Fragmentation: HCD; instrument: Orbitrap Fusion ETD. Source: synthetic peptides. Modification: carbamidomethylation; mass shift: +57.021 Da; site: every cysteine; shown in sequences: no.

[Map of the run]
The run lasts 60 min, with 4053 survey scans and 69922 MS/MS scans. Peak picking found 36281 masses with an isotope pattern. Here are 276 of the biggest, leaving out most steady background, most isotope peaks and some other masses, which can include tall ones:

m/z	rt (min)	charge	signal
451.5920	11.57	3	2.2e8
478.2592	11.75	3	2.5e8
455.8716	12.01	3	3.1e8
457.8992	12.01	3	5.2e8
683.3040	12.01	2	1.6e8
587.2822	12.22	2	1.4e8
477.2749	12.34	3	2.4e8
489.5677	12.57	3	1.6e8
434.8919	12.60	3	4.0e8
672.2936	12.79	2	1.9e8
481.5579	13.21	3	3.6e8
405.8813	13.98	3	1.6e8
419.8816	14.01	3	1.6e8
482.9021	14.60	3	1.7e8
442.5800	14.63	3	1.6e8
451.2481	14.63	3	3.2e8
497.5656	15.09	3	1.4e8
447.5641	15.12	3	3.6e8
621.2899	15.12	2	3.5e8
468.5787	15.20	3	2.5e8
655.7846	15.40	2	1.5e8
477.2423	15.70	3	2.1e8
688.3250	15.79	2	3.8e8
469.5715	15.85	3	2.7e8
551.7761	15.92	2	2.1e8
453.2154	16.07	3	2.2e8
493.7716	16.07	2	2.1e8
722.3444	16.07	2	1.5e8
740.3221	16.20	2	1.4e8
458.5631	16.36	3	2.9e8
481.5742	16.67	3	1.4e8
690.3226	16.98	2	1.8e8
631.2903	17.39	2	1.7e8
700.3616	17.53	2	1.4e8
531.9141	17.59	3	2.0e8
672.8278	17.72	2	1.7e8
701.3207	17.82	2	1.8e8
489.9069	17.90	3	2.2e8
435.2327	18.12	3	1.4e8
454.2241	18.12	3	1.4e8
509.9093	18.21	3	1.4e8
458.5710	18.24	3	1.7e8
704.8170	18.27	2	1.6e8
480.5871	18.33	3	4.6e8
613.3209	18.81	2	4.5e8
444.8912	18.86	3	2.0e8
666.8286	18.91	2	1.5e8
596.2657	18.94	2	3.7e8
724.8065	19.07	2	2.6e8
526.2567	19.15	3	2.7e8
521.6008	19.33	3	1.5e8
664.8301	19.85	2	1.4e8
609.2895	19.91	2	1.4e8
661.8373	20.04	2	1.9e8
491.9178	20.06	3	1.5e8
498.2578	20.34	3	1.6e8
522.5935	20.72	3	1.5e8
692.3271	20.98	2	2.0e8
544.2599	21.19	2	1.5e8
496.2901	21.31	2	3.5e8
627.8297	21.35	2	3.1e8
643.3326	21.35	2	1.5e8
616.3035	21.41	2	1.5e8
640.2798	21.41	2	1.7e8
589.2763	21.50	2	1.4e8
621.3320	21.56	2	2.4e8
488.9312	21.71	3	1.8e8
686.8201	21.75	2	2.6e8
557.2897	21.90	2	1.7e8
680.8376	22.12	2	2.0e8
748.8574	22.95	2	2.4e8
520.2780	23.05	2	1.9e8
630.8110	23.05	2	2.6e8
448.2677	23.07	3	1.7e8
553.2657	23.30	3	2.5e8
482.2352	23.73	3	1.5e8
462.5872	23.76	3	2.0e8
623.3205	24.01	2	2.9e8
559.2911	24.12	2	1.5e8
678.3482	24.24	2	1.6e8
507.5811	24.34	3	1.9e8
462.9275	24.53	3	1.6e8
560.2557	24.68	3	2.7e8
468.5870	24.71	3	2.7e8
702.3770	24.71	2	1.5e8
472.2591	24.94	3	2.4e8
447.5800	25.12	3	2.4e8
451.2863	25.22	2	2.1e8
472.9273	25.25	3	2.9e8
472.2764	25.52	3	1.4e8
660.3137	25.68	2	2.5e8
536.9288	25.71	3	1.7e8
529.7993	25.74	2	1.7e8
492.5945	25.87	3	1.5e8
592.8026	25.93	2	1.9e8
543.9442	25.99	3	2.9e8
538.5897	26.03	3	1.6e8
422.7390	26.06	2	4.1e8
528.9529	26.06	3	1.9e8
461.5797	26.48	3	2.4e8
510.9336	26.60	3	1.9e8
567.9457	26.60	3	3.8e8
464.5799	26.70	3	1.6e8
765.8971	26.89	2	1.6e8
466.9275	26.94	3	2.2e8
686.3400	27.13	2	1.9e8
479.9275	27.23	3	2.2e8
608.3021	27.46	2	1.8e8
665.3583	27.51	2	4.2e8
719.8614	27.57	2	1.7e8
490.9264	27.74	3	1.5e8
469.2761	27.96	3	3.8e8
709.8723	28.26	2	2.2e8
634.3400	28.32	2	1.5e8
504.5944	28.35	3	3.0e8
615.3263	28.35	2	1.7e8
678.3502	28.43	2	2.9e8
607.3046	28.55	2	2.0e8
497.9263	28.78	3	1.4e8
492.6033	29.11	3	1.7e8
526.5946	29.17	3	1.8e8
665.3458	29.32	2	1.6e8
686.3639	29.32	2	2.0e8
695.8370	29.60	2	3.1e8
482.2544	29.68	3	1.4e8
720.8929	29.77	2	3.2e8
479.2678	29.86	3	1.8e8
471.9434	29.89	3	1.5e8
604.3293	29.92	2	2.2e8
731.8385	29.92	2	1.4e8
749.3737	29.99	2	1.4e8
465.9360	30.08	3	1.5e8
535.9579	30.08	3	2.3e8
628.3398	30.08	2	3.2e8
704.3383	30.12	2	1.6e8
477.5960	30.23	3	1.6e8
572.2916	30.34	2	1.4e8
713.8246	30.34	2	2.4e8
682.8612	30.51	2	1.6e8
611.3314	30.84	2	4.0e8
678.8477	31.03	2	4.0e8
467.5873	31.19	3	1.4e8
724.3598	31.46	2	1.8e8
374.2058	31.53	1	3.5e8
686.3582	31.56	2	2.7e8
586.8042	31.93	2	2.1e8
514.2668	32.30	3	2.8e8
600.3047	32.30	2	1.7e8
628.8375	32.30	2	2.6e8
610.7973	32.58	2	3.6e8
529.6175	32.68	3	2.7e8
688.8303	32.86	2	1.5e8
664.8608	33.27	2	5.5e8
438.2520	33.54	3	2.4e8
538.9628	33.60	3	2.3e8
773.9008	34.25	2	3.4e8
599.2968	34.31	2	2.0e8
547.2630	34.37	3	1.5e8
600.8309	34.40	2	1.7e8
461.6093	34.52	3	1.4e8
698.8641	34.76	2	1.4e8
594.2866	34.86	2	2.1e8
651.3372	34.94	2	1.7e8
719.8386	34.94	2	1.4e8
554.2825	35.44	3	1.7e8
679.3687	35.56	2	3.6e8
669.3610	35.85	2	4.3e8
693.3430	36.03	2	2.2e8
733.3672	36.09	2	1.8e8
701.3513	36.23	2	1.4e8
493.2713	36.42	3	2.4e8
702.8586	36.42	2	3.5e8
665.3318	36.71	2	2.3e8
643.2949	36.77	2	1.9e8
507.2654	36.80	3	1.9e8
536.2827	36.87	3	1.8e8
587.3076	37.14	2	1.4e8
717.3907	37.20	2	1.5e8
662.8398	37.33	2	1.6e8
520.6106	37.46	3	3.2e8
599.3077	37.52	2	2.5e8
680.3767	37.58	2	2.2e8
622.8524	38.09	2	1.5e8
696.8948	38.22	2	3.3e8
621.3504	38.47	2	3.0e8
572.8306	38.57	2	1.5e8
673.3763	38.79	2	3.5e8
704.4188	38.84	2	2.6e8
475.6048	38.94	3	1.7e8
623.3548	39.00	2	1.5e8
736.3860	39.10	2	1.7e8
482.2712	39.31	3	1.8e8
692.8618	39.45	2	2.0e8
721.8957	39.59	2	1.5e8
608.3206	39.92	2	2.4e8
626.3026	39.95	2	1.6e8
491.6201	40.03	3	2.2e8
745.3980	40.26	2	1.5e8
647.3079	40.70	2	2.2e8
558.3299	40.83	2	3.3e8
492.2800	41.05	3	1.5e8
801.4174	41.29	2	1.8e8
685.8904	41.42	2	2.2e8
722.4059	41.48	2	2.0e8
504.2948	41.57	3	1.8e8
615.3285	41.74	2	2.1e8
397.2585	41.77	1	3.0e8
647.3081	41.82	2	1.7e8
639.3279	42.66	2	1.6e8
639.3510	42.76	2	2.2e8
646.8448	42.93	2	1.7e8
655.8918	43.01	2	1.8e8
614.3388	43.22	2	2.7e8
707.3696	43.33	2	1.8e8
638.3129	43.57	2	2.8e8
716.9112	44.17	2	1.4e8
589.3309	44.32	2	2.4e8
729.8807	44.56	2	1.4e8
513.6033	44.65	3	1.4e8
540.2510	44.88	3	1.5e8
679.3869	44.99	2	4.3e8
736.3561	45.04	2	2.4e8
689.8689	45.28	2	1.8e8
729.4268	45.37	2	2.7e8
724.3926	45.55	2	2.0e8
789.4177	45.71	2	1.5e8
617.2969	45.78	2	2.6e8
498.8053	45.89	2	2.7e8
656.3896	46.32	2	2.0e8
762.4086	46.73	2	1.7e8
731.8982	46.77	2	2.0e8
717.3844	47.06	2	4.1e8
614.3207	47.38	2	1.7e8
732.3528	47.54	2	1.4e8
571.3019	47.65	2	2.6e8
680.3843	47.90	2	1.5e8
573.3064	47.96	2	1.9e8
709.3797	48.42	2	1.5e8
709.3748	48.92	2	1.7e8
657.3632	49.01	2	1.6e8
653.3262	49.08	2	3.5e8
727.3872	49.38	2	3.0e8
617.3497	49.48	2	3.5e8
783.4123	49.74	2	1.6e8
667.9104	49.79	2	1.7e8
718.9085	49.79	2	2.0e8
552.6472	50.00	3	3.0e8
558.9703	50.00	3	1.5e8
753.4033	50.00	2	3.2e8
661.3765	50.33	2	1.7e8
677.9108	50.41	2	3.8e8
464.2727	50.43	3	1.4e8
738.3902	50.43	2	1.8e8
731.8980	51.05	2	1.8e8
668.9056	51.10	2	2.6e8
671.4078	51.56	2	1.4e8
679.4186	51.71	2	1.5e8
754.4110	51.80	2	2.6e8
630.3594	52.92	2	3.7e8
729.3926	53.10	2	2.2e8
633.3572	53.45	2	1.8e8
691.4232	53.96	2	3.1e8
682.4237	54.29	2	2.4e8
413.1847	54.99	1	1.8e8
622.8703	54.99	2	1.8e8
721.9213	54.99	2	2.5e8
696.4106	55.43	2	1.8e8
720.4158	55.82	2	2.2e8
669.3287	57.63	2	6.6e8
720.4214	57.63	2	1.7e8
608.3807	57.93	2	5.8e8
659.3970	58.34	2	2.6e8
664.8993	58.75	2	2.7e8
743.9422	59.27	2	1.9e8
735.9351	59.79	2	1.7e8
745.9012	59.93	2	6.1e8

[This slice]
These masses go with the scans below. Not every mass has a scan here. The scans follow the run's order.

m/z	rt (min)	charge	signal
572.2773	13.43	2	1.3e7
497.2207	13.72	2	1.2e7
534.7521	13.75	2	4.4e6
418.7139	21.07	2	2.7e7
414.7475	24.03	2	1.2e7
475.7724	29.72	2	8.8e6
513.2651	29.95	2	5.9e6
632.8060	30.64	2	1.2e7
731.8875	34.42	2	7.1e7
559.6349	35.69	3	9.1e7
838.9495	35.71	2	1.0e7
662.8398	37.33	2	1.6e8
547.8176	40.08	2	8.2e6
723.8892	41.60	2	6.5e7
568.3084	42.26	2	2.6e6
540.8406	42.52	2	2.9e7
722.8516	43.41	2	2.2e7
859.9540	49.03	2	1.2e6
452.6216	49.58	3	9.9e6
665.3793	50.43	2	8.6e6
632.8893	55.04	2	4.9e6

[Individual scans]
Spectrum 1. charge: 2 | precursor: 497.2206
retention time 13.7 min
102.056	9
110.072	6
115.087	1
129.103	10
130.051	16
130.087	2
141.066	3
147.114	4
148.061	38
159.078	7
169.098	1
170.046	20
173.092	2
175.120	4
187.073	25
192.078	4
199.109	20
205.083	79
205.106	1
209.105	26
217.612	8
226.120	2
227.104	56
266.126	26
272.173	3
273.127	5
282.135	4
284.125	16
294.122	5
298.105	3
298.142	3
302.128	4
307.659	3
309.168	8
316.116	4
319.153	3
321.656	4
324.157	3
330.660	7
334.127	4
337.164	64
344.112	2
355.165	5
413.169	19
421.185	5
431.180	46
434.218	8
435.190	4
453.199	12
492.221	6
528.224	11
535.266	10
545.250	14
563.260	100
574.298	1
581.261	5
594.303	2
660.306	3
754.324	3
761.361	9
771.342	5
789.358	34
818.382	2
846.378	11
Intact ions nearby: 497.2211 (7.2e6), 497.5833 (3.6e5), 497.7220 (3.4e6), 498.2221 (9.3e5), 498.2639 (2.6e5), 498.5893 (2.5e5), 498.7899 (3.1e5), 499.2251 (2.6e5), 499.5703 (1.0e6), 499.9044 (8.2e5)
Assignment: AHGAPEPEGE
Confidence in the match: 0.99
Competing matches: -
Fragment ions:
- imm E, 102.06
- imm H, 110.07
- y1-H2O, 130.05
- y1, 148.06
- int(AP), 169.10
- y2-H2O, 187.07
- int(PE-CO), 199.11
- y2, 205.08
- b2, 209.11
- b5²⁺, 217.61
- int(GAP), 226.12
- int(PE), 227.10
- b3, 266.13
- b6-H2O²⁺, 273.13
- b6²⁺, 282.14
- int(PEG), 284.13
- int(APE), 298.14
- a4, 309.17
- y3-H2O, 316.12
- b4-H2O, 319.15
- b7-H2O²⁺, 321.66
- int(PEP), 324.16
- b7²⁺, 330.66
- y3, 334.13
- b4, 337.16
- int(GAPE), 355.17
- y4-H2O, 413.17
- y4, 431.18
- b5, 434.22
- int(PEPE), 453.20
- a6, 535.27
- b6-H2O, 545.25
- b6, 563.26
- a8, 761.36
- b8-H2O, 771.34
- b8, 789.36
- a9, 818.38
- b9, 846.38

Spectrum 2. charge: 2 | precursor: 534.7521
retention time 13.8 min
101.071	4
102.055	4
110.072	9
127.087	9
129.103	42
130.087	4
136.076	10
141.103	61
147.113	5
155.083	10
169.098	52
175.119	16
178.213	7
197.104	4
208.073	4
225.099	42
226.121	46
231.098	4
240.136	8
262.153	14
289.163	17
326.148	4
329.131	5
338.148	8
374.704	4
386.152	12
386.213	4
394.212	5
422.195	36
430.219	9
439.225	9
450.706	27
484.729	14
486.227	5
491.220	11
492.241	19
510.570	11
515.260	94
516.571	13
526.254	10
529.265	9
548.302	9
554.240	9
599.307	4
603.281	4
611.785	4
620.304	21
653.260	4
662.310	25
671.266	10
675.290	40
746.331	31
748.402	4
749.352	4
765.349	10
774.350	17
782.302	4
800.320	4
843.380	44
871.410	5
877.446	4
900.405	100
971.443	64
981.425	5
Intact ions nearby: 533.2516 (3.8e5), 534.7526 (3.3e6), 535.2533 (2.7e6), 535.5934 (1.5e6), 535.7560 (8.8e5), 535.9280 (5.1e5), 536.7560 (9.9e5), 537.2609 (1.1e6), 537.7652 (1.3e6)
Assignment: PAGPACPEGGR
Confidence in the match: 0.99
Competing matches: -
Fragment ions:
- imm E, 102.06
- int(GP-CO), 127.09
- a2, 141.10
- int(GP), 155.08
- b2, 169.10
- y1, 175.12
- b3, 226.12
- y3, 289.16
- int(PAC), 329.13
- y6²⁺, 338.15
- int(GPAC), 386.15
- b5, 394.21
- y8²⁺, 422.20
- y9²⁺, 450.71
- y10²⁺, 486.23
- y5, 515.26
- a6, 526.25
- b6, 554.24
- y6, 675.29
- y7, 746.33
- y8, 843.38
- y9, 900.41
- y10, 971.44

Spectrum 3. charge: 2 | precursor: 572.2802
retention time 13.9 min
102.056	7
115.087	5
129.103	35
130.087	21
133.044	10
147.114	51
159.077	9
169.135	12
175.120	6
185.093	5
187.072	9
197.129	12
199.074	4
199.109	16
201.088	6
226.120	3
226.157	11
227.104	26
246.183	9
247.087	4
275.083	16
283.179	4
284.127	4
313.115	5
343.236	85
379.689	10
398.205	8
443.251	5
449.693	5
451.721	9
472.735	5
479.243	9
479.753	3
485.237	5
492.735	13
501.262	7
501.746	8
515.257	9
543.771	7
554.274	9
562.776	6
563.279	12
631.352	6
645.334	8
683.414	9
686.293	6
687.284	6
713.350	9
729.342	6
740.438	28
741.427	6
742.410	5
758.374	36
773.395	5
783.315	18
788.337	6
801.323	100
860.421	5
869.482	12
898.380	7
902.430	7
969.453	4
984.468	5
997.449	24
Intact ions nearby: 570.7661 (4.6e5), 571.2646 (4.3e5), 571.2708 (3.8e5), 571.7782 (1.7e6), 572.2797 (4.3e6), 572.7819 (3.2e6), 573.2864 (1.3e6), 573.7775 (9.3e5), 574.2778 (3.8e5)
Assignment: unassigned

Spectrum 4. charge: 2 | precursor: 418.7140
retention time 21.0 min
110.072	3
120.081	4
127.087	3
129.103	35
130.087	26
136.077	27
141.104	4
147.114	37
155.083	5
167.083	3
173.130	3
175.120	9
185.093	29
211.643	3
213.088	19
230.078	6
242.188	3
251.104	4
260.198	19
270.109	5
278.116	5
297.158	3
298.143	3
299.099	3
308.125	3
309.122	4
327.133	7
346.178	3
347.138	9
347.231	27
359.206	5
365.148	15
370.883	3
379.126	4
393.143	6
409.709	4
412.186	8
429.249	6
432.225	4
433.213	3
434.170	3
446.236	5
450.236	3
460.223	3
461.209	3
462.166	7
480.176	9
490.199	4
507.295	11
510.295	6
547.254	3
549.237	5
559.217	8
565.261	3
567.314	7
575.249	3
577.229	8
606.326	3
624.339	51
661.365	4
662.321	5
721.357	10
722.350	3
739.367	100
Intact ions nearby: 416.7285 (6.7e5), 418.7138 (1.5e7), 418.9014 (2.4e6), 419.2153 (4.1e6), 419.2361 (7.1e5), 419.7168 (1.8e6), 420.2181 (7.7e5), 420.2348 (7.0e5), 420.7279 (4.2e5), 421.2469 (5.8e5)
Assignment: PDGGYSLK
Confidence in the match: 0.99
Competing matches: -
Fragment ions:
- y1-H2O, 129.10
- y1-NH3, 130.09
- imm Y, 136.08
- y1, 147.11
- a2, 185.09
- b2, 213.09
- int(DGG), 230.08
- y2-H2O, 242.19
- int(YS), 251.10
- y2, 260.20
- b3, 270.11
- int(GGY), 278.12
- int(GYS), 308.13
- b4-H2O, 309.12
- b4, 327.13
- y3, 347.23
- int(GGYS), 365.15
- int(DGGY), 393.14
- prec-H2O²⁺, 409.71
- b5, 490.20
- y4, 510.30
- a6, 549.24
- b6-H2O, 559.22
- y5, 567.31
- b6, 577.23
- y6-H2O, 606.33
- y6, 624.34
- y7-H2O, 721.36
- y7-H2O isotope, 722.35
- y7, 739.37

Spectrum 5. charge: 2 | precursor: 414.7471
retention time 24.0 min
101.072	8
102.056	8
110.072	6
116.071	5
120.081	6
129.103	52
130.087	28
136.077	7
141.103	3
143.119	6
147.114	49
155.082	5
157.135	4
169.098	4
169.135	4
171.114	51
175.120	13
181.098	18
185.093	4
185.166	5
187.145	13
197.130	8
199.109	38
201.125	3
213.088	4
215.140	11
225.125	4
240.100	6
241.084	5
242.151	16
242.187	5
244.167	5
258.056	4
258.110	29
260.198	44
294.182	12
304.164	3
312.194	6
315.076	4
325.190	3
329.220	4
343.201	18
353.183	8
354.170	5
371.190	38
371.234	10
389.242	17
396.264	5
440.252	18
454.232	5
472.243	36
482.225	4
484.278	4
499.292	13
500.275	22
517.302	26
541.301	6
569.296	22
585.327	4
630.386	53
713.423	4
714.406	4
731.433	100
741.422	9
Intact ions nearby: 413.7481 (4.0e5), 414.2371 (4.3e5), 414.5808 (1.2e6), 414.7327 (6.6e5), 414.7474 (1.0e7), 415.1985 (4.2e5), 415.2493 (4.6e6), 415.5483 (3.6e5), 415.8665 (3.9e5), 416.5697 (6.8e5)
Assignment: PTIQEIK
Confidence in the match: 0.98
Competing matches: -
Fragment ions:
- imm Q, 101.07
- imm E, 102.06
- y1-H2O, 129.10
- y1-NH3, 130.09
- y1, 147.11
- a2, 171.11
- b2-H2O, 181.10
- int(TI-CO), 187.15
- int(TI-H2O), 197.13
- b2, 199.11
- int(TI), 215.14
- int(QE-H2O), 240.10
- int(IQ), 242.15
- y2-H2O, 242.19
- int(QE), 258.11
- y2, 260.20
- b3-H2O, 294.18
- b3, 312.19
- int(TIQ-H2O), 325.19
- int(TIQ), 343.20
- int(IQE-H2O), 353.18
- int(IQE), 371.19
- y3-H2O, 371.23
- y3, 389.24
- b4, 440.25
- int(TIQE), 472.24
- int(IQEI), 484.28
- y4-H2O, 499.29
- y4-NH3, 500.28
- y4, 517.30
- a5, 541.30
- b5, 569.30
- y5, 630.39
- y6-H2O, 713.42
- y6-NH3, 714.41
- y6, 731.43

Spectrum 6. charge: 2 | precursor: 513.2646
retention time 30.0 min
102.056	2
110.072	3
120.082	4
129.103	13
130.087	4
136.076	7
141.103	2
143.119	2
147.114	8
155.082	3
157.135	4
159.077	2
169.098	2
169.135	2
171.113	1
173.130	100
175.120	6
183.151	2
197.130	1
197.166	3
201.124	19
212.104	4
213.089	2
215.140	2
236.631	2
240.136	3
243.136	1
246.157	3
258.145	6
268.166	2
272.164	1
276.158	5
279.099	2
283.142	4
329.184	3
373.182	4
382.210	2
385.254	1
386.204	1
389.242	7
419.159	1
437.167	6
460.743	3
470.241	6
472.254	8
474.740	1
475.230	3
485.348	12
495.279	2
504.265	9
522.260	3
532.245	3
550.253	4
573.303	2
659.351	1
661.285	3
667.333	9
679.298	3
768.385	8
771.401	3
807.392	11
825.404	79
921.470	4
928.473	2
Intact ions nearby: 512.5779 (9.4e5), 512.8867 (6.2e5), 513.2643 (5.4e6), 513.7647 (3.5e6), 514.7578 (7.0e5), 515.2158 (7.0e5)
Assignment: SLGTYDLEK
Confidence in the match: 0.99
Competing matches: -
Fragment ions:
- imm E, 102.06
- y1-H2O, 129.10
- y1-NH3, 130.09
- imm Y, 136.08
- int(LG-CO), 143.12
- y1, 147.11
- int(GT), 159.08
- int(LG), 171.11
- a2, 173.13
- b2, 201.12
- int(LE-CO), 215.14
- b3-H2O, 240.14
- int(LE), 243.14
- b3, 258.15
- int(LGT), 272.16
- y2, 276.16
- int(YD), 279.10
- y3, 389.24
- int(GTYD), 437.17
- y8-H2O²⁺, 460.74
- y4, 504.27
- b5, 522.26
- y5, 667.33
- y6, 768.39
- y7-H2O, 807.39
- y7, 825.40
- y8-NH3, 921.47

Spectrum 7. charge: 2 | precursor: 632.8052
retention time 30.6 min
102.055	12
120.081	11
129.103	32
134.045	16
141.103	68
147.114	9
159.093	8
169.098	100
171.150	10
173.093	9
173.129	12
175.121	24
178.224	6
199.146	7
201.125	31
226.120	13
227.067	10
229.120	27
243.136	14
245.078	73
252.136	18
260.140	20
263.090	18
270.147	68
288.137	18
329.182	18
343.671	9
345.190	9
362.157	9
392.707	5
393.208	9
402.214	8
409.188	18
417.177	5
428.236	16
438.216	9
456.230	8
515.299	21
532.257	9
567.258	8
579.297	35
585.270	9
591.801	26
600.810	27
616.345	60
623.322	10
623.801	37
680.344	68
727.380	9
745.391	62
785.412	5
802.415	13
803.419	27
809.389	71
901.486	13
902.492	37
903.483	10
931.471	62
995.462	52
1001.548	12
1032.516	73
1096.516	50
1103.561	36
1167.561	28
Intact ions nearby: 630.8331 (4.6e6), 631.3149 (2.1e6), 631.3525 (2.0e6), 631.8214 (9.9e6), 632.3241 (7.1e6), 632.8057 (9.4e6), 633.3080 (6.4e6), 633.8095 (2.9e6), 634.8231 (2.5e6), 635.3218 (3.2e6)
Assignment: PATWETGISM[Oxidation]R
Confidence in the match: 0.99
Competing matches: -
Fragment ions:
- imm E, 102.06
- a2, 141.10
- imm W, 159.09
- b2, 169.10
- int(AT), 173.09
- int(IS-CO), 173.13
- y1, 175.12
- int(IS), 201.13
- b3-H2O, 252.14
- int(TW-CO), 260.14
- b3, 270.15
- int(TW), 288.14
- y3-CH4SO, 345.19
- y3, 409.19
- int(TWE), 417.18
- a4, 428.24
- b4-H2O, 438.22
- b4, 456.23
- y5-CH4SO, 515.30
- b5-H2O, 567.26
- y5, 579.30
- b5, 585.27
- prec-CH4SO²⁺, 600.81
- y6-CH4SO, 616.35
- prec-H2O²⁺, 623.80
- y6, 680.34
- y7-CH4SO, 745.39
- y7, 809.39
- y8-CH4SO, 931.47
- y8, 995.46
- y9-CH4SO, 1032.52
- y9, 1096.52
- y10-CH4SO, 1103.56
- y10, 1167.56

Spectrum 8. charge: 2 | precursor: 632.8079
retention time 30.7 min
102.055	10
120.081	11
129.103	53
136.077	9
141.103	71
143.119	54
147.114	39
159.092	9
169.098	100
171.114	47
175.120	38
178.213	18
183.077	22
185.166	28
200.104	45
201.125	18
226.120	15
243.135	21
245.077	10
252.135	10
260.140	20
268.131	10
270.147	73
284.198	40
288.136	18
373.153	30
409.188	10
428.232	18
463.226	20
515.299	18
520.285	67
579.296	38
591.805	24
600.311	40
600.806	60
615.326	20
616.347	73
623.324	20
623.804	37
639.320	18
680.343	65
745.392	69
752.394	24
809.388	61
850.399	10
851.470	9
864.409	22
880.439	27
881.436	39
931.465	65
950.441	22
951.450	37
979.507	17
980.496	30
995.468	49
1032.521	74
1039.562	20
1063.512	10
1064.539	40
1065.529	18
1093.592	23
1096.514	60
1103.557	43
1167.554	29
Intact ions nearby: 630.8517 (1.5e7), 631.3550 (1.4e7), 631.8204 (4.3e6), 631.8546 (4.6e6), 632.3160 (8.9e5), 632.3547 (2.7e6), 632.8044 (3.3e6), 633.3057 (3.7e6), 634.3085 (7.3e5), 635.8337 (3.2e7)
The same precursor as scan 7 and at about the same time. Shared peaks include that scan's y1, y3, y5, y6, y7, y8, y9 and y10.
Assignment: PATWETGISM[Oxidation]R
Confidence in the match: 0.99
Competing matches: -
Fragment ions:
- imm E, 102.06
- a2, 141.10
- imm W, 159.09
- b2, 169.10
- y1, 175.12
- b3-H2O, 252.14
- b3, 270.15
- y3, 409.19
- y5-CH4SO, 515.30
- y5, 579.30
- prec-CH4SO²⁺, 600.81
- y6-CH4SO, 616.35
- prec-H2O²⁺, 623.80
- y6, 680.34
- y7-CH4SO, 745.39
- y7, 809.39
- y8-CH4SO, 931.47
- y8, 995.47
- y9-CH4SO, 1032.52
- y9, 1096.51
- y10-CH4SO, 1103.56
- y10, 1167.55

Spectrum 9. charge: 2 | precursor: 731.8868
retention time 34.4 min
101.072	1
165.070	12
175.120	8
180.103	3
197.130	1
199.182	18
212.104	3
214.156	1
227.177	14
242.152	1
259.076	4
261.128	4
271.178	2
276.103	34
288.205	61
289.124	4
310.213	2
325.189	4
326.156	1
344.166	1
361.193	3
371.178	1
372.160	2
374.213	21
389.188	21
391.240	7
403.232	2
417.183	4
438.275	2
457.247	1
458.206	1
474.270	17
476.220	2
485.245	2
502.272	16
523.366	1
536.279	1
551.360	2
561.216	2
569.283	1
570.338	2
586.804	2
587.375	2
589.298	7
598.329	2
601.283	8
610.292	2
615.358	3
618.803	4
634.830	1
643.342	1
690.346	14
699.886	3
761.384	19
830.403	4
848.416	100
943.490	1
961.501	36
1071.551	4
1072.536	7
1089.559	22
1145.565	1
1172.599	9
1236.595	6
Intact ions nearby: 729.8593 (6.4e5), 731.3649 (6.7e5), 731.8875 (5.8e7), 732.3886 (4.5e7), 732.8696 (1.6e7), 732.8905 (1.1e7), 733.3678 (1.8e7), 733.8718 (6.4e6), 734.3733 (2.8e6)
Assignment: LIM[Oxidation]QISATDADIR
Confidence in the match: 0.99
Competing matches: -
Fragment ions:
- imm Q, 101.07
- y1, 175.12
- a2, 199.18
- int(QI-CO), 214.16
- b2, 227.18
- int(QI), 242.15
- int(IM[Oxidation]), 261.13
- y2-NH3, 271.18
- int(M[Oxidation]Q), 276.10
- y2, 288.21
- b3-CH4SO, 310.21
- b3, 374.21
- int(IM[Oxidation]Q), 389.19
- y3, 403.23
- b4-CH4SO, 438.28
- y4-NH3, 457.25
- y4, 474.27
- int(M[Oxidation]QIS), 476.22
- b4-NH3, 485.25
- b4, 502.27
- y10-H2O²⁺, 536.28
- b5-CH4SO, 551.36
- y11-CH4SO²⁺, 586.80
- y5, 589.30
- b5-NH3, 598.33
- y11-NH3²⁺, 610.29
- b5, 615.36
- y11²⁺, 618.80
- y6, 690.35
- prec-CH4SO²⁺, 699.89
- y7, 761.38
- y8-H2O, 830.40
- y8, 848.42
- y9-H2O, 943.49
- y9, 961.50
- y10-H2O, 1071.55
- y10-NH3, 1072.54
- y10, 1089.56
- y11-CH4SO, 1172.60
- y11, 1236.60

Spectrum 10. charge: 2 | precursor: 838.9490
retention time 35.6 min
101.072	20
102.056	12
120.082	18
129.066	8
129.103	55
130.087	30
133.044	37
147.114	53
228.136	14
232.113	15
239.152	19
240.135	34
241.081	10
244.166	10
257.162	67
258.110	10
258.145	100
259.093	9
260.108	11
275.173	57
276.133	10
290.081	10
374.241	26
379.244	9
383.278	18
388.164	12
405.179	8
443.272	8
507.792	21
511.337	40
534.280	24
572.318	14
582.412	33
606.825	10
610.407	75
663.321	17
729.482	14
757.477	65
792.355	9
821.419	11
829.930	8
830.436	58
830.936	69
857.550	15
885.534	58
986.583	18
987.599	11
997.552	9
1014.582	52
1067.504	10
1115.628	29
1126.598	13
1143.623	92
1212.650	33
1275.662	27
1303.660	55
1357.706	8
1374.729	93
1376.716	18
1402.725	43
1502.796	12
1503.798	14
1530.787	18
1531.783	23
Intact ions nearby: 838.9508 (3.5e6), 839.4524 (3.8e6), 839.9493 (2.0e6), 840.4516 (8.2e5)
Assignment: RLLQVFQEECVQK
Confidence in the match: 0.99
Competing matches: -
Fragment ions:
- imm Q, 101.07
- imm E, 102.06
- imm F, 120.08
- y1-H2O, 129.10
- y1-NH3, 130.09
- imm C(cam), 133.04
- y1, 147.11
- int(QV), 228.14
- int(CV-CO), 232.11
- int(EE-H2O), 241.08
- y2-H2O, 257.16
- int(QE), 258.11
- y2-NH3, 258.15
- int(EE), 259.09
- int(CV), 260.11
- y2, 275.17
- int(FQ), 276.13
- int(EC), 290.08
- y3, 374.24
- b6²⁺, 379.24
- b3, 383.28
- y6-NH3²⁺, 388.16
- int(FQE), 405.18
- b7²⁺, 443.27
- b8²⁺, 507.79
- b4, 511.34
- y4, 534.28
- b9²⁺, 572.32
- a5, 582.41
- b5, 610.41
- y5, 663.32
- a6, 729.48
- b6, 757.48
- y6, 792.36
- prec-NH3²⁺, 830.44
- prec-NH3²⁺ isotope, 830.94
- a7, 857.55
- b7, 885.53
- a8, 986.58
- a8 isotope, 987.60
- b8-NH3, 997.55
- b8, 1014.58
- y8, 1067.50
- a9, 1115.63
- b9-NH3, 1126.60
- b9, 1143.62
- a10, 1275.66
- b10, 1303.66
- a11, 1374.73
- b11, 1402.73
- y12-H2O, 1502.80
- y12-H2O isotope, 1503.80
- b12, 1530.79
- b12 isotope, 1531.78

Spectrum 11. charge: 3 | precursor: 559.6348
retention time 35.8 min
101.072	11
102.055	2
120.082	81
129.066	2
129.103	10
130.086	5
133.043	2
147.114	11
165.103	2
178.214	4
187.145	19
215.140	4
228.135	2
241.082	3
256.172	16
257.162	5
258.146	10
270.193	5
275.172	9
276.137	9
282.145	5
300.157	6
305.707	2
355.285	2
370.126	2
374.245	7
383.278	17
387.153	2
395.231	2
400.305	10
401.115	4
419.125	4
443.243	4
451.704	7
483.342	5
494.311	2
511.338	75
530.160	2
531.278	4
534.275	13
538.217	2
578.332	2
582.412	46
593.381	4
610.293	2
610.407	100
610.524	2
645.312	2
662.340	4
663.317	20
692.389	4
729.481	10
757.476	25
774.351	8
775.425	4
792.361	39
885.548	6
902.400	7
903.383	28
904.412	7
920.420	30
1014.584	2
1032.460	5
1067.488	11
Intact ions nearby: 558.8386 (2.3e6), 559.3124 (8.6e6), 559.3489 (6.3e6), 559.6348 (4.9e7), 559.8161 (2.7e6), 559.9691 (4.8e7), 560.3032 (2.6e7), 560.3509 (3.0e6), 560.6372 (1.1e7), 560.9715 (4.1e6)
The same neutral mass as scan 10, in a different charge state and at about the same time. Recurring here: scan 10's b8, y1, y2, y3, y4, y5, y6 and y8.
Assignment: RLLQVFQEECVQK
Confidence in the match: 0.99
Competing matches: -
Fragment ions:
- imm Q, 101.07
- imm E, 102.06
- imm F, 120.08
- y1-H2O, 129.10
- y1-NH3, 130.09
- imm C(cam), 133.04
- y1, 147.11
- int(QV), 228.14
- b4²⁺, 256.17
- y2-H2O, 257.16
- y2-NH3, 258.15
- b2, 270.19
- y2, 275.17
- int(FQ), 276.14
- b5²⁺, 305.71
- a3, 355.29
- y3, 374.25
- b3, 383.28
- int(QEE), 387.15
- int(EEC-H2O), 401.12
- int(EEC), 419.13
- y7-H2O²⁺, 451.70
- a4, 483.34
- b4-NH3, 494.31
- b4, 511.34
- y4, 534.28
- a5, 582.41
- b5-NH3, 593.38
- b5, 610.41
- y5-H2O, 645.31
- y5, 663.32
- a6, 729.48
- b6, 757.48
- y6-H2O, 774.35
- y6, 792.36
- y7, 920.42
- b8, 1014.58
- y8, 1067.49

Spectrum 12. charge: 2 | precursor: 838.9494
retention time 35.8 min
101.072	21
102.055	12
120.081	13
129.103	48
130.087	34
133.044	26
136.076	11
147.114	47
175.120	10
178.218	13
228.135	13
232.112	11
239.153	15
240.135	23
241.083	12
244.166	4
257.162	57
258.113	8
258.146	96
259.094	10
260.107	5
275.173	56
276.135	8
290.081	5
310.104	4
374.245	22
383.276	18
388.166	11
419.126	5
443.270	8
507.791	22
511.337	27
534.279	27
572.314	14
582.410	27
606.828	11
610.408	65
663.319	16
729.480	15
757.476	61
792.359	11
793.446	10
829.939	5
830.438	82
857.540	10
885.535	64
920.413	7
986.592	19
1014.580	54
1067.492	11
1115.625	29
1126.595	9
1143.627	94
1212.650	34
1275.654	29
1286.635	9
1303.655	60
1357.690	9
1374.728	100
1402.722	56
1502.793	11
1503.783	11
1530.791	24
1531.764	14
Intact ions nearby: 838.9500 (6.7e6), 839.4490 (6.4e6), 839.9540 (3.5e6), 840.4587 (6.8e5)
The same precursor as scan 10 and at about the same time. Recurring here: that scan's b12, y1, y2, y3, y4, y5, y6 and y8.
Assignment: RLLQVFQEECVQK
Confidence in the match: 0.99
Competing matches: -
Fragment ions:
- imm Q, 101.07
- imm E, 102.06
- imm F, 120.08
- y1-H2O, 129.10
- y1-NH3, 130.09
- imm C(cam), 133.04
- y1, 147.11
- int(QV), 228.14
- int(CV-CO), 232.11
- int(EE-H2O), 241.08
- y2-H2O, 257.16
- int(QE), 258.11
- y2-NH3, 258.15
- int(EE), 259.09
- int(CV), 260.11
- y2, 275.17
- int(FQ), 276.14
- int(EC), 290.08
- y3, 374.25
- b3, 383.28
- y6-NH3²⁺, 388.17
- int(EEC), 419.13
- b7²⁺, 443.27
- b8²⁺, 507.79
- b4, 511.34
- y4, 534.28
- b9²⁺, 572.31
- a5, 582.41
- b5, 610.41
- y5, 663.32
- a6, 729.48
- b6, 757.48
- y6, 792.36
- prec-H2O²⁺, 829.94
- prec-NH3²⁺, 830.44
- a7, 857.54
- b7, 885.54
- y7, 920.41
- a8, 986.59
- b8, 1014.58
- y8, 1067.49
- a9, 1115.63
- b9-NH3, 1126.60
- b9, 1143.63
- a10, 1275.65
- b10-NH3, 1286.64
- b10, 1303.66
- a11, 1374.73
- b11, 1402.72
- y12-H2O, 1502.79
- y12-H2O isotope, 1503.78
- b12, 1530.79

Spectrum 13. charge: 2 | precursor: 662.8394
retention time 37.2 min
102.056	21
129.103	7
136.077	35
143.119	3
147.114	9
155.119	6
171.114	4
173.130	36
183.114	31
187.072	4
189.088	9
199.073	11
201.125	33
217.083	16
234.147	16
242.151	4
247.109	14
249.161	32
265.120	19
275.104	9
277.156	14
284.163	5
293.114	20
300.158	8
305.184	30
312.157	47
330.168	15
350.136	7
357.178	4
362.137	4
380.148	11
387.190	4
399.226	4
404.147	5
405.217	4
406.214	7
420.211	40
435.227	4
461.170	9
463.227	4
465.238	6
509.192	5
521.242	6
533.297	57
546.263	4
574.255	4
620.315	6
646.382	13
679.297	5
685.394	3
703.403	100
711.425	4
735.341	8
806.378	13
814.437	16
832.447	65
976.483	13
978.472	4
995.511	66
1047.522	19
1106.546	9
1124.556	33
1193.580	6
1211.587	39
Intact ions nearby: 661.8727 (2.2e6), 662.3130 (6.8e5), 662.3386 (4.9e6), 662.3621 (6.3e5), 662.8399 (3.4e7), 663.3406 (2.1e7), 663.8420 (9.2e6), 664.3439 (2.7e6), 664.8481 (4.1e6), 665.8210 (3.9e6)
Assignment: LSEYEGILDASK
Confidence in the match: 0.99
Competing matches: -
Fragment ions:
- imm E, 102.06
- y1-H2O, 129.10
- imm Y, 136.08
- int(GI-CO), 143.12
- y1, 147.11
- int(GI), 171.11
- a2, 173.13
- b2-H2O, 183.11
- int(EG), 187.07
- int(SE-CO), 189.09
- int(SE-H2O), 199.07
- b2, 201.13
- int(SE), 217.08
- y2, 234.15
- int(EY-CO), 265.12
- int(EY-H2O), 275.10
- int(EY), 293.11
- int(EGI), 300.16
- y3, 305.18
- b3-H2O, 312.16
- b3, 330.17
- int(YEG), 350.14
- int(SEY-H2O), 362.14
- int(SEY), 380.15
- int(LDAS), 387.19
- int(GILD), 399.23
- y4, 420.21
- int(YEGI), 463.23
- int(SEYE), 509.19
- y5, 533.30
- y6, 646.38
- b6, 679.30
- y7-H2O, 685.39
- y7, 703.40
- y8-H2O, 814.44
- y8, 832.45
- y9, 995.51
- y10-H2O, 1106.55
- y10, 1124.56
- y11-H2O, 1193.58
- y11, 1211.59

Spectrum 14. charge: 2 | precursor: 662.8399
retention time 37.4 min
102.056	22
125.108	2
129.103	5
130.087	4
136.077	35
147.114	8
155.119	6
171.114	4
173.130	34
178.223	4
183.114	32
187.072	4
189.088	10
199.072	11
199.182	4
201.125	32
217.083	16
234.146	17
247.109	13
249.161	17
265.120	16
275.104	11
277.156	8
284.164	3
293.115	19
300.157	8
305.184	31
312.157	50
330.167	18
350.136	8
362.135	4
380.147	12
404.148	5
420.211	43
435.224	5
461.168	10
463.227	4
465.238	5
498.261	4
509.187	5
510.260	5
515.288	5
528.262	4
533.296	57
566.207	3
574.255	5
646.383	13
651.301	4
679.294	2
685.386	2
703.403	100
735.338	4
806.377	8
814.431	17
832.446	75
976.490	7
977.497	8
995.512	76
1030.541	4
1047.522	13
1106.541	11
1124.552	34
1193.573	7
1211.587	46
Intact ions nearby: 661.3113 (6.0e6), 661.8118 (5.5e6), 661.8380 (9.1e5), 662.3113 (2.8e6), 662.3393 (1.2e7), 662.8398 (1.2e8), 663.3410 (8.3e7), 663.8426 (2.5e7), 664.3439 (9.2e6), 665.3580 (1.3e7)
Same precursor as scan 13 and at about the same time. Shared peaks include that scan's y4, y5, y6, y7, y8, y9, y10 and y11.
Assignment: LSEYEGILDASK
Confidence in the match: 0.99
Competing matches: -
Fragment ions:
- imm E, 102.06
- y1-H2O, 129.10
- y1-NH3, 130.09
- imm Y, 136.08
- y1, 147.11
- int(GI), 171.11
- a2, 173.13
- b2-H2O, 183.11
- int(EG), 187.07
- int(SE-CO), 189.09
- int(SE-H2O), 199.07
- b2, 201.13
- int(SE), 217.08
- y2, 234.15
- int(EY-CO), 265.12
- int(EY-H2O), 275.10
- int(EY), 293.12
- int(EGI), 300.16
- y3, 305.18
- b3-H2O, 312.16
- b3, 330.17
- int(YEG), 350.14
- int(SEY-H2O), 362.14
- int(SEY), 380.15
- y4, 420.21
- int(YEGI), 463.23
- y9²⁺, 498.26
- int(SEYE), 509.19
- y5-H2O, 515.29
- y5, 533.30
- y6, 646.38
- a6, 651.30
- b6, 679.29
- y7-H2O, 685.39
- y7, 703.40
- y8-H2O, 814.43
- y8, 832.45
- y9-H2O, 977.50
- y9, 995.51
- y10-H2O, 1106.54
- y10, 1124.55
- y11-H2O, 1193.57
- y11, 1211.59

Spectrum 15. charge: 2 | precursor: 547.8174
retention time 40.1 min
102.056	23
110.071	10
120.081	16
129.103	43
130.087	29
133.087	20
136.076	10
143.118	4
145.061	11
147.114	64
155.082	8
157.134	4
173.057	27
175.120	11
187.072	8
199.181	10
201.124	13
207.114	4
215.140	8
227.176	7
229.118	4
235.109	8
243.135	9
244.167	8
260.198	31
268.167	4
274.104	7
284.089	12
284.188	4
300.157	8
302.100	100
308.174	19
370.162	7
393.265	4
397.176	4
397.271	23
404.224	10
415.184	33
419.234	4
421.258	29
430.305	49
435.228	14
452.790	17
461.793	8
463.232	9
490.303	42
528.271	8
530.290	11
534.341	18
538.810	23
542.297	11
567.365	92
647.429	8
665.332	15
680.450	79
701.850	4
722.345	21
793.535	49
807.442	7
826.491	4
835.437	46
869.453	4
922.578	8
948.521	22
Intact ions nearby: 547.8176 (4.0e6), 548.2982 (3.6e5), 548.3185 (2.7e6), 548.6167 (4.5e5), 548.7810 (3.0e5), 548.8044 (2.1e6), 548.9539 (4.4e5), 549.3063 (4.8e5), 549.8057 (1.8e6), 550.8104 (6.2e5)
Assignment: DGELLHGILK
Confidence in the match: 0.99
Competing matches: -
Fragment ions:
- imm E, 102.06
- imm H, 110.07
- y1-H2O, 129.10
- y1-NH3, 130.09
- a2, 145.06
- y1, 147.11
- b2, 173.06
- int(GE), 187.07
- int(LL-CO), 199.18
- int(EL-CO), 215.14
- int(LL), 227.18
- int(EL), 243.14
- y2, 260.20
- a3, 274.10
- b3-H2O, 284.09
- y5²⁺, 284.19
- int(GEL), 300.16
- b3, 302.10
- int(LHG), 308.17
- b4-H2O, 397.18
- y7²⁺, 397.27
- b4, 415.18
- int(LLHG), 421.26
- y4, 430.31
- y8-H2O²⁺, 452.79
- y8²⁺, 461.79
- y9²⁺, 490.30
- b5, 528.27
- prec-H2O²⁺, 538.81
- y5, 567.37
- b6, 665.33
- y6, 680.45
- b7, 722.35
- y7, 793.54
- a8, 807.44
- b8, 835.44
- y8, 922.58
- b9, 948.52

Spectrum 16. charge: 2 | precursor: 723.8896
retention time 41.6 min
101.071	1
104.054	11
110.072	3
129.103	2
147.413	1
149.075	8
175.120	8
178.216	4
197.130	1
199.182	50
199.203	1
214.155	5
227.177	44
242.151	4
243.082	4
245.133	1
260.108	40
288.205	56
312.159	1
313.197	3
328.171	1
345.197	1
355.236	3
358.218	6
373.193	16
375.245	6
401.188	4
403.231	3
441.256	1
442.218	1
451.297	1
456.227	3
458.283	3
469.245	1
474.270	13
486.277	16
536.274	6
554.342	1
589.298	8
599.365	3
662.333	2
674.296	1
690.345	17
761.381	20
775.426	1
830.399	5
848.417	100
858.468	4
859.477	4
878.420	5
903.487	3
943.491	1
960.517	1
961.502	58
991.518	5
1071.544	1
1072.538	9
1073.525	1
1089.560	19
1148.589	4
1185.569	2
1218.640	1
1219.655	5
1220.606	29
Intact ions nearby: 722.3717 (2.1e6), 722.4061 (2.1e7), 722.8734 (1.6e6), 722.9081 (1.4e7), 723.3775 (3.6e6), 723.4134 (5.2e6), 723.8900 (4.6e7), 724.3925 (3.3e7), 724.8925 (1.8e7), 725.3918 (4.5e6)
Against scan 9, this peptide measures about 15.99 Da lighter. The peaks in common include that scan's y3, y4, y5, y6, y7, y8, y9 and y10. Moved by the same mass: that scan's b3 to 358.22, b4 to 486.28, b5 to 599.37, y11 to 1220.61.
Assignment: LIMQISATDADIR
Confidence in the match: 0.99
Competing matches: -
Fragment ions:
- imm Q, 101.07
- imm M, 104.05
- y1, 175.12
- a2, 199.18
- int(QI-CO), 214.16
- b2, 227.18
- int(QI), 242.15
- int(IM), 245.13
- int(MQ), 260.11
- y2, 288.21
- b3, 358.22
- int(IMQ), 373.19
- y3, 403.23
- a4, 458.28
- y4, 474.27
- b4, 486.28
- y10-H2O²⁺, 536.27
- y5, 589.30
- b5, 599.37
- y6, 690.35
- y7, 761.38
- y8-H2O, 830.40
- y8, 848.42
- y9-H2O, 943.49
- y9, 961.50
- y10-H2O, 1071.54
- y10-NH3, 1072.54
- y10-NH3 isotope, 1073.53
- y10, 1089.56
- y11, 1220.61

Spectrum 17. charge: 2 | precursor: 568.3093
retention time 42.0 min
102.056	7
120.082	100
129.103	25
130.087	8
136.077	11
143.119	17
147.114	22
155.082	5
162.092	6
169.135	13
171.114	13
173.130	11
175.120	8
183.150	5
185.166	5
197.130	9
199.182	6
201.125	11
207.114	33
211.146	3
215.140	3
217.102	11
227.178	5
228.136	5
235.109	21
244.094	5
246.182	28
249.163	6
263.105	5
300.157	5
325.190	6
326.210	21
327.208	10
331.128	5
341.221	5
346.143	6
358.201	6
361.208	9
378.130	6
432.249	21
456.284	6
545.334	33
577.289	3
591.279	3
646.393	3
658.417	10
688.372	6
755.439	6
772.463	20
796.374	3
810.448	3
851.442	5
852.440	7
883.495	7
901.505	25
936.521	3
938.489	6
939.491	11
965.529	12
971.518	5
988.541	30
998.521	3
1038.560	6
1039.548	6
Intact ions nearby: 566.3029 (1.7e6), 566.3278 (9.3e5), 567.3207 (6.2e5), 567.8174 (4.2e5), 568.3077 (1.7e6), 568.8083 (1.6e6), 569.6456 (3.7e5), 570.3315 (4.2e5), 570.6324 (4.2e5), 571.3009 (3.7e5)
Assignment: FSENLLADVK
Confidence in the match: 0.99
Competing matches: -
Fragment ions:
- imm E, 102.06
- imm F, 120.08
- y1-H2O, 129.10
- y1-NH3, 130.09
- y1, 147.11
- int(LL-CO), 199.18
- a2, 207.11
- b2-H2O, 217.10
- int(LL), 227.18
- int(NL), 228.14
- b2, 235.11
- int(EN), 244.09
- y2, 246.18
- int(LAD), 300.16
- int(SEN), 331.13
- int(NLL), 341.22
- b3-H2O, 346.14
- y3, 361.21
- y4, 432.25
- y5, 545.33
- b5, 591.28
- y6, 658.42
- y7-NH3, 755.44
- y7, 772.46
- y8-H2O, 883.50
- y8, 901.51
- y9, 988.54

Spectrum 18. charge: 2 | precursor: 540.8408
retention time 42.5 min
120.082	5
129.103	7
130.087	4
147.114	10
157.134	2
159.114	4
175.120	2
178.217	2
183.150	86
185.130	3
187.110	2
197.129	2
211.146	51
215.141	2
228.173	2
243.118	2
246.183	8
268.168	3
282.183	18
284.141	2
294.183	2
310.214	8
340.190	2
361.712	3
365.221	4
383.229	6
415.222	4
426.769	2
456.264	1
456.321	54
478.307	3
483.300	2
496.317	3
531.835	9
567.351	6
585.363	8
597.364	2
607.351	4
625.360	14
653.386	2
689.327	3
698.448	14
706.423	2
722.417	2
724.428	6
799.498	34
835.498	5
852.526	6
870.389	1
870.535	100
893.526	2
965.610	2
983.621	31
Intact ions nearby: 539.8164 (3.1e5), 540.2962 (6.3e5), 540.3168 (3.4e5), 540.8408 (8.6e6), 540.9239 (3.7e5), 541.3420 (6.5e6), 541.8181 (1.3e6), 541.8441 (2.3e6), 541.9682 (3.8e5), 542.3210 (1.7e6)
Assignment: PLATLEPLVK
Confidence in the match: 0.99
Competing matches: -
Fragment ions:
- y1-H2O, 129.10
- y1-NH3, 130.09
- y1, 147.11
- int(LA-CO), 157.13
- a2, 183.15
- int(LA), 185.13
- int(TL-H2O), 197.13
- b2, 211.15
- int(TL), 215.14
- y2-H2O, 228.17
- y2, 246.18
- b3, 282.18
- int(PLV), 310.21
- int(LEP), 340.19
- b4-H2O, 365.22
- b4, 383.23
- int(ATLE), 415.22
- y8-H2O²⁺, 426.77
- y4, 456.32
- b5-H2O, 478.31
- b5, 496.32
- prec-H2O²⁺, 531.84
- y5-H2O, 567.35
- y5, 585.36
- a6, 597.36
- b6-H2O, 607.35
- b6, 625.36
- y6, 698.45
- b7, 722.42
- y7, 799.50
- b8, 835.50
- y8-H2O, 852.53
- y8, 870.54
- y9-H2O, 965.61
- y9, 983.62

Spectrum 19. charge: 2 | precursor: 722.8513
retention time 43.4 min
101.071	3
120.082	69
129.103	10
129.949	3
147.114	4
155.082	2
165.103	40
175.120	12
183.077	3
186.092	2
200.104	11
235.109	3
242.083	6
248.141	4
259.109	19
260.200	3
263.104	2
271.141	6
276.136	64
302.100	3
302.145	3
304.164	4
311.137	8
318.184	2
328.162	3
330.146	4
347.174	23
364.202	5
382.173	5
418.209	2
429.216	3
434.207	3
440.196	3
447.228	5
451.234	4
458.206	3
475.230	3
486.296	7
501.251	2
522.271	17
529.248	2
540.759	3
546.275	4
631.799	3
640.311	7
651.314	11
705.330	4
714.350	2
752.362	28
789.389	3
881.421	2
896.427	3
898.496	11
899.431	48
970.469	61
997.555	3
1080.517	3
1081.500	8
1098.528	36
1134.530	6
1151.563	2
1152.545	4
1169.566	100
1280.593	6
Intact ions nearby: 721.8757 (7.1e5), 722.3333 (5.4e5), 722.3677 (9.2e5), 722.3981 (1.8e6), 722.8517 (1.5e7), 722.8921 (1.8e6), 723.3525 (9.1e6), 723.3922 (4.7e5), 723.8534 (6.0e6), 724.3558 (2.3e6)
Assignment: FQAQAFTEAFER
Confidence in the match: 0.99
Competing matches: -
Fragment ions:
- imm Q, 101.07
- imm F, 120.08
- y1, 175.12
- int(QA), 200.10
- a2, 248.14
- b2-NH3, 259.11
- int(AQA), 271.14
- b2, 276.14
- y2, 304.16
- int(QAQ), 328.16
- b3-NH3, 330.15
- b3, 347.17
- int(AQAF), 418.21
- y3-NH3, 434.21
- y3, 451.23
- b4-NH3, 458.21
- b4, 475.23
- y4, 522.27
- b5-NH3, 529.25
- y9-H2O²⁺, 540.76
- b5, 546.28
- y11-H2O²⁺, 640.31
- y5, 651.31
- y6, 752.36
- y7-H2O, 881.42
- y7, 899.43
- y8, 970.47
- y9-H2O, 1080.52
- y9-NH3, 1081.50
- y9, 1098.53
- y10-H2O, 1151.56
- y10-NH3, 1152.55
- y10, 1169.57
- y11-NH3, 1280.59

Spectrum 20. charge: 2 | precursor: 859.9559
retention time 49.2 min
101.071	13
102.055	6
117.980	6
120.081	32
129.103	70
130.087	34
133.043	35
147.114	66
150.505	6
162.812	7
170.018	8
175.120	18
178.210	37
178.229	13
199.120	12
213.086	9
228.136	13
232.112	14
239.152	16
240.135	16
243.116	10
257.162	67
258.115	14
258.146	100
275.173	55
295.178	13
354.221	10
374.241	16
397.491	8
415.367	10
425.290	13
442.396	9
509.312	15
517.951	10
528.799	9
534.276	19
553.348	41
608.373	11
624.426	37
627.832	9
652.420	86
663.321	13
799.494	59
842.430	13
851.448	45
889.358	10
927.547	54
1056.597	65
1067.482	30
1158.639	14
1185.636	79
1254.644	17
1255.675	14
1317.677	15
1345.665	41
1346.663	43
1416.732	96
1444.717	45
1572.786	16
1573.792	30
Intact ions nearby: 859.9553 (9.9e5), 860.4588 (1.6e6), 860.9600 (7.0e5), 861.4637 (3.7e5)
Relative to scan 12, the neutral mass is about 42.01 Da heavier. Shared peaks include that scan's y1, y2, y3, y4, y5 and y8. Shifted by that mass: that scan's b3 to 425.29, b4 to 553.35, b5 to 652.42, b6 to 799.49, b7 to 927.55.
Assignment: [Acetyl]-RLLQVFQEECVQK
Confidence in the match: 0.75
Competing matches: -
Fragment ions:
- imm Q, 101.07
- imm E, 102.06
- imm F, 120.08
- y1-H2O, 129.10
- y1-NH3, 130.09
- imm C(cam), 133.04
- y1, 147.11
- b1, 199.12
- int(QV), 228.14
- y2-H2O, 257.16
- int(QE), 258.12
- y2-NH3, 258.15
- y2, 275.17
- b2-NH3, 295.18
- y3, 374.24
- b3, 425.29
- b8²⁺, 528.80
- y4, 534.28
- b4, 553.35
- a5, 624.43
- b5, 652.42
- y5, 663.32
- b6, 799.49
- prec-NH3²⁺, 851.45
- b7, 927.55
- b8, 1056.60
- y8, 1067.48
- b9, 1185.64
- a10, 1317.68
- b10, 1345.67
- b10 isotope, 1346.66
- a11, 1416.73
- b11, 1444.72
- b12, 1572.79

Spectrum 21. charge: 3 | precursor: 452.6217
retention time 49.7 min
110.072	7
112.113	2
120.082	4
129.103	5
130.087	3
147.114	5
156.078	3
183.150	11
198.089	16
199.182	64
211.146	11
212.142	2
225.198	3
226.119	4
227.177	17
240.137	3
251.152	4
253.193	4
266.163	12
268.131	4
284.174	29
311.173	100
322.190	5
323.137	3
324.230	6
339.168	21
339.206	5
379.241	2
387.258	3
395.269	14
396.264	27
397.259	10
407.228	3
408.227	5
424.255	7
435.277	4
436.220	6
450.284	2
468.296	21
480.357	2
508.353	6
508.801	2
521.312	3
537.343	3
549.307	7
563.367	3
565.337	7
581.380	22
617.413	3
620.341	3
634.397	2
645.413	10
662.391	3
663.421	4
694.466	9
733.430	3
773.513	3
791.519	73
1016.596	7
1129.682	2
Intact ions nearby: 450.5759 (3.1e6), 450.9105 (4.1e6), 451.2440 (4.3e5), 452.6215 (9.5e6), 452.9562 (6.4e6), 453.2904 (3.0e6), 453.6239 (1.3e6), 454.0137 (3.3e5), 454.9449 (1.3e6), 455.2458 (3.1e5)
Assignment: LLLD[Dehydrated]GAPLIAIHK
Confidence in the match: 0.85
Competing matches: -
Fragment ions:
- imm H, 110.07
- y1-H2O, 129.10
- y1-NH3, 130.09
- y1, 147.11
- int(PL-CO), 183.15
- a2, 199.18
- int(PL), 211.15
- int(GAP), 226.12
- b2, 227.18
- int(IH), 251.15
- y2-H2O, 266.16
- int(LD[Dehydrated]G), 268.13
- y2, 284.17
- int(AIH), 322.19
- int(D[Dehydrated]GAP), 323.14
- int(PLI), 324.23
- int(LD[Dehydrated]GA), 339.17
- int(GAPL), 339.21
- int(APLI), 395.27
- y7²⁺, 396.26
- y3, 397.26
- int(IAIH), 435.28
- y4-H2O, 450.28
- y4, 468.30
- int(PLIAI), 508.35
- y10²⁺, 508.80
- a6, 537.34
- b6, 565.34
- y5, 581.38
- a7, 634.40
- int(PLIAIH), 645.41
- b7, 662.39
- y6, 694.47
- y7, 791.52
- y10, 1016.60
- y11, 1129.68

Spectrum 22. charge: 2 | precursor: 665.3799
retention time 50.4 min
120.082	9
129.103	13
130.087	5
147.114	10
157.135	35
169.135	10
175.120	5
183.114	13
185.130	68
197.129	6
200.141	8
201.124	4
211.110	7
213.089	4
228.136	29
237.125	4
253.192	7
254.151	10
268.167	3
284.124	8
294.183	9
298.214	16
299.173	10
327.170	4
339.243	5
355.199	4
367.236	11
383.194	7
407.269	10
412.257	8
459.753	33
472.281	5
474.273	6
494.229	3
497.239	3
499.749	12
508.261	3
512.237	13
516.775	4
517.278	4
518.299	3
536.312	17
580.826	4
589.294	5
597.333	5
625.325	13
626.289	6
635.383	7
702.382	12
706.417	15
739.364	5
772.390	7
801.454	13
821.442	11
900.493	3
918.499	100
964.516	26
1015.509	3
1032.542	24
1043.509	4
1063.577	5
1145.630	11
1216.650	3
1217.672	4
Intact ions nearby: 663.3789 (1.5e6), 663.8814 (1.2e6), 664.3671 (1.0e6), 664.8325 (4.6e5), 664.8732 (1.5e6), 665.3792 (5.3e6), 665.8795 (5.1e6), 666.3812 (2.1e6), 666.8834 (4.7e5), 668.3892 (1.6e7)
Assignment: LALNPDAVELFK
Confidence in the match: 0.99
Competing matches: -
Fragment ions:
- imm F, 120.08
- y1-H2O, 129.10
- y1-NH3, 130.09
- y1, 147.11
- a2, 157.14
- b2, 185.13
- int(LN-CO), 200.14
- int(PD), 213.09
- int(LN), 228.14
- int(PDA), 284.12
- y2, 294.18
- b3, 298.21
- int(ALN), 299.17
- int(PDAV), 383.19
- y3, 407.27
- b4, 412.26
- y8²⁺, 459.75
- y9-NH3²⁺, 508.26
- int(PDAVE), 512.24
- y9²⁺, 516.78
- y9²⁺ isotope, 517.28
- y4-H2O, 518.30
- y4, 536.31
- int(PDAVEL), 625.33
- y5, 635.38
- y6, 706.42
- y7, 821.44
- y8-H2O, 900.49
- y8, 918.50
- y9-NH3, 1015.51
- y9, 1032.54
- y10, 1145.63

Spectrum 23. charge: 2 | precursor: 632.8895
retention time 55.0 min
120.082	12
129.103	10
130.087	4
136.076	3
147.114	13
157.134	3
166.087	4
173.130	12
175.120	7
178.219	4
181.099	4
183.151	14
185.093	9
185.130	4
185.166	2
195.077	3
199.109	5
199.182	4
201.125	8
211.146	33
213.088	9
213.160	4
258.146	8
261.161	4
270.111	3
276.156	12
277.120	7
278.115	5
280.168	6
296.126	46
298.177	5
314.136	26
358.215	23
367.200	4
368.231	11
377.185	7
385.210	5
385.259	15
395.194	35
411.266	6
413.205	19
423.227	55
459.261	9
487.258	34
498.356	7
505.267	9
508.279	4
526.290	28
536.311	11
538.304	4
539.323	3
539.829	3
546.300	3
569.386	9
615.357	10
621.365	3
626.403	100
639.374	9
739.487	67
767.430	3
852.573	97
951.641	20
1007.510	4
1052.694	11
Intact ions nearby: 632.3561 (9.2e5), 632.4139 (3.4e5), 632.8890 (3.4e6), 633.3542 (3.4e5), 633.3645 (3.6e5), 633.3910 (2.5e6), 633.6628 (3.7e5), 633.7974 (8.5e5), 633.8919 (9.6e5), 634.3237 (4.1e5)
Assignment: DPTVLLGALPLR
Confidence in the match: 0.99
Competing matches: -
Fragment ions:
- int(AL-CO), 157.13
- int(TV-CO), 173.13
- y1, 175.12
- int(PT-H2O), 181.10
- int(LP-CO), 183.15
- a2, 185.09
- int(AL), 185.13
- int(VL-CO), 185.17
- b2-H2O, 195.08
- int(PT), 199.11
- int(TV), 201.13
- int(LP), 211.15
- b2, 213.09
- int(VL), 213.16
- int(PTV-H2O), 280.17
- b3-H2O, 296.13
- int(PTV), 298.18
- b3, 314.14
- y3-NH3, 368.23
- a4, 385.21
- y3, 385.26
- b4-H2O, 395.19
- int(PTVL), 411.27
- b4, 413.21
- b5-H2O, 508.28
- b5, 526.29
- y5, 569.39
- b6-H2O, 621.37
- y6, 626.40
- b6, 639.37
- y7, 739.49
- b8, 767.43
- y8, 852.57
- y9, 951.64
- y10, 1052.69

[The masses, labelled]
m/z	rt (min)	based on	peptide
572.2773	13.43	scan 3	unknown
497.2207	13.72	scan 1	AHGAPEPEGE
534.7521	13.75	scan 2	PAGPACPEGGR
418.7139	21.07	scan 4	PDGGYSLK
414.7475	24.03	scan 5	PTIQEIK
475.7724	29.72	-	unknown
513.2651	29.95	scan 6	SLGTYDLEK
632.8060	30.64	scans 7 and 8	PATWETGISM[Oxidation]R
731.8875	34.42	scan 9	LIM[Oxidation]QISATDADIR
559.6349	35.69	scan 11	RLLQVFQEECVQK
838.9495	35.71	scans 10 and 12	RLLQVFQEECVQK
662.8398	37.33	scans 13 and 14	LSEYEGILDASK
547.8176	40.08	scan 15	DGELLHGILK
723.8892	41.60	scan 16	LIMQISATDADIR
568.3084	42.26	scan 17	FSENLLADVK
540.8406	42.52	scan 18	PLATLEPLVK
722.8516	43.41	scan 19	FQAQAFTEAFER
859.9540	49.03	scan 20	[Acetyl]-RLLQVFQEECVQK (uncertain)
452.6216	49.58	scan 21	LLLD[Dehydrated]GAPLIAIHK
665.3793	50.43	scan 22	LALNPDAVELFK
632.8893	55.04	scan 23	DPTVLLGALPLR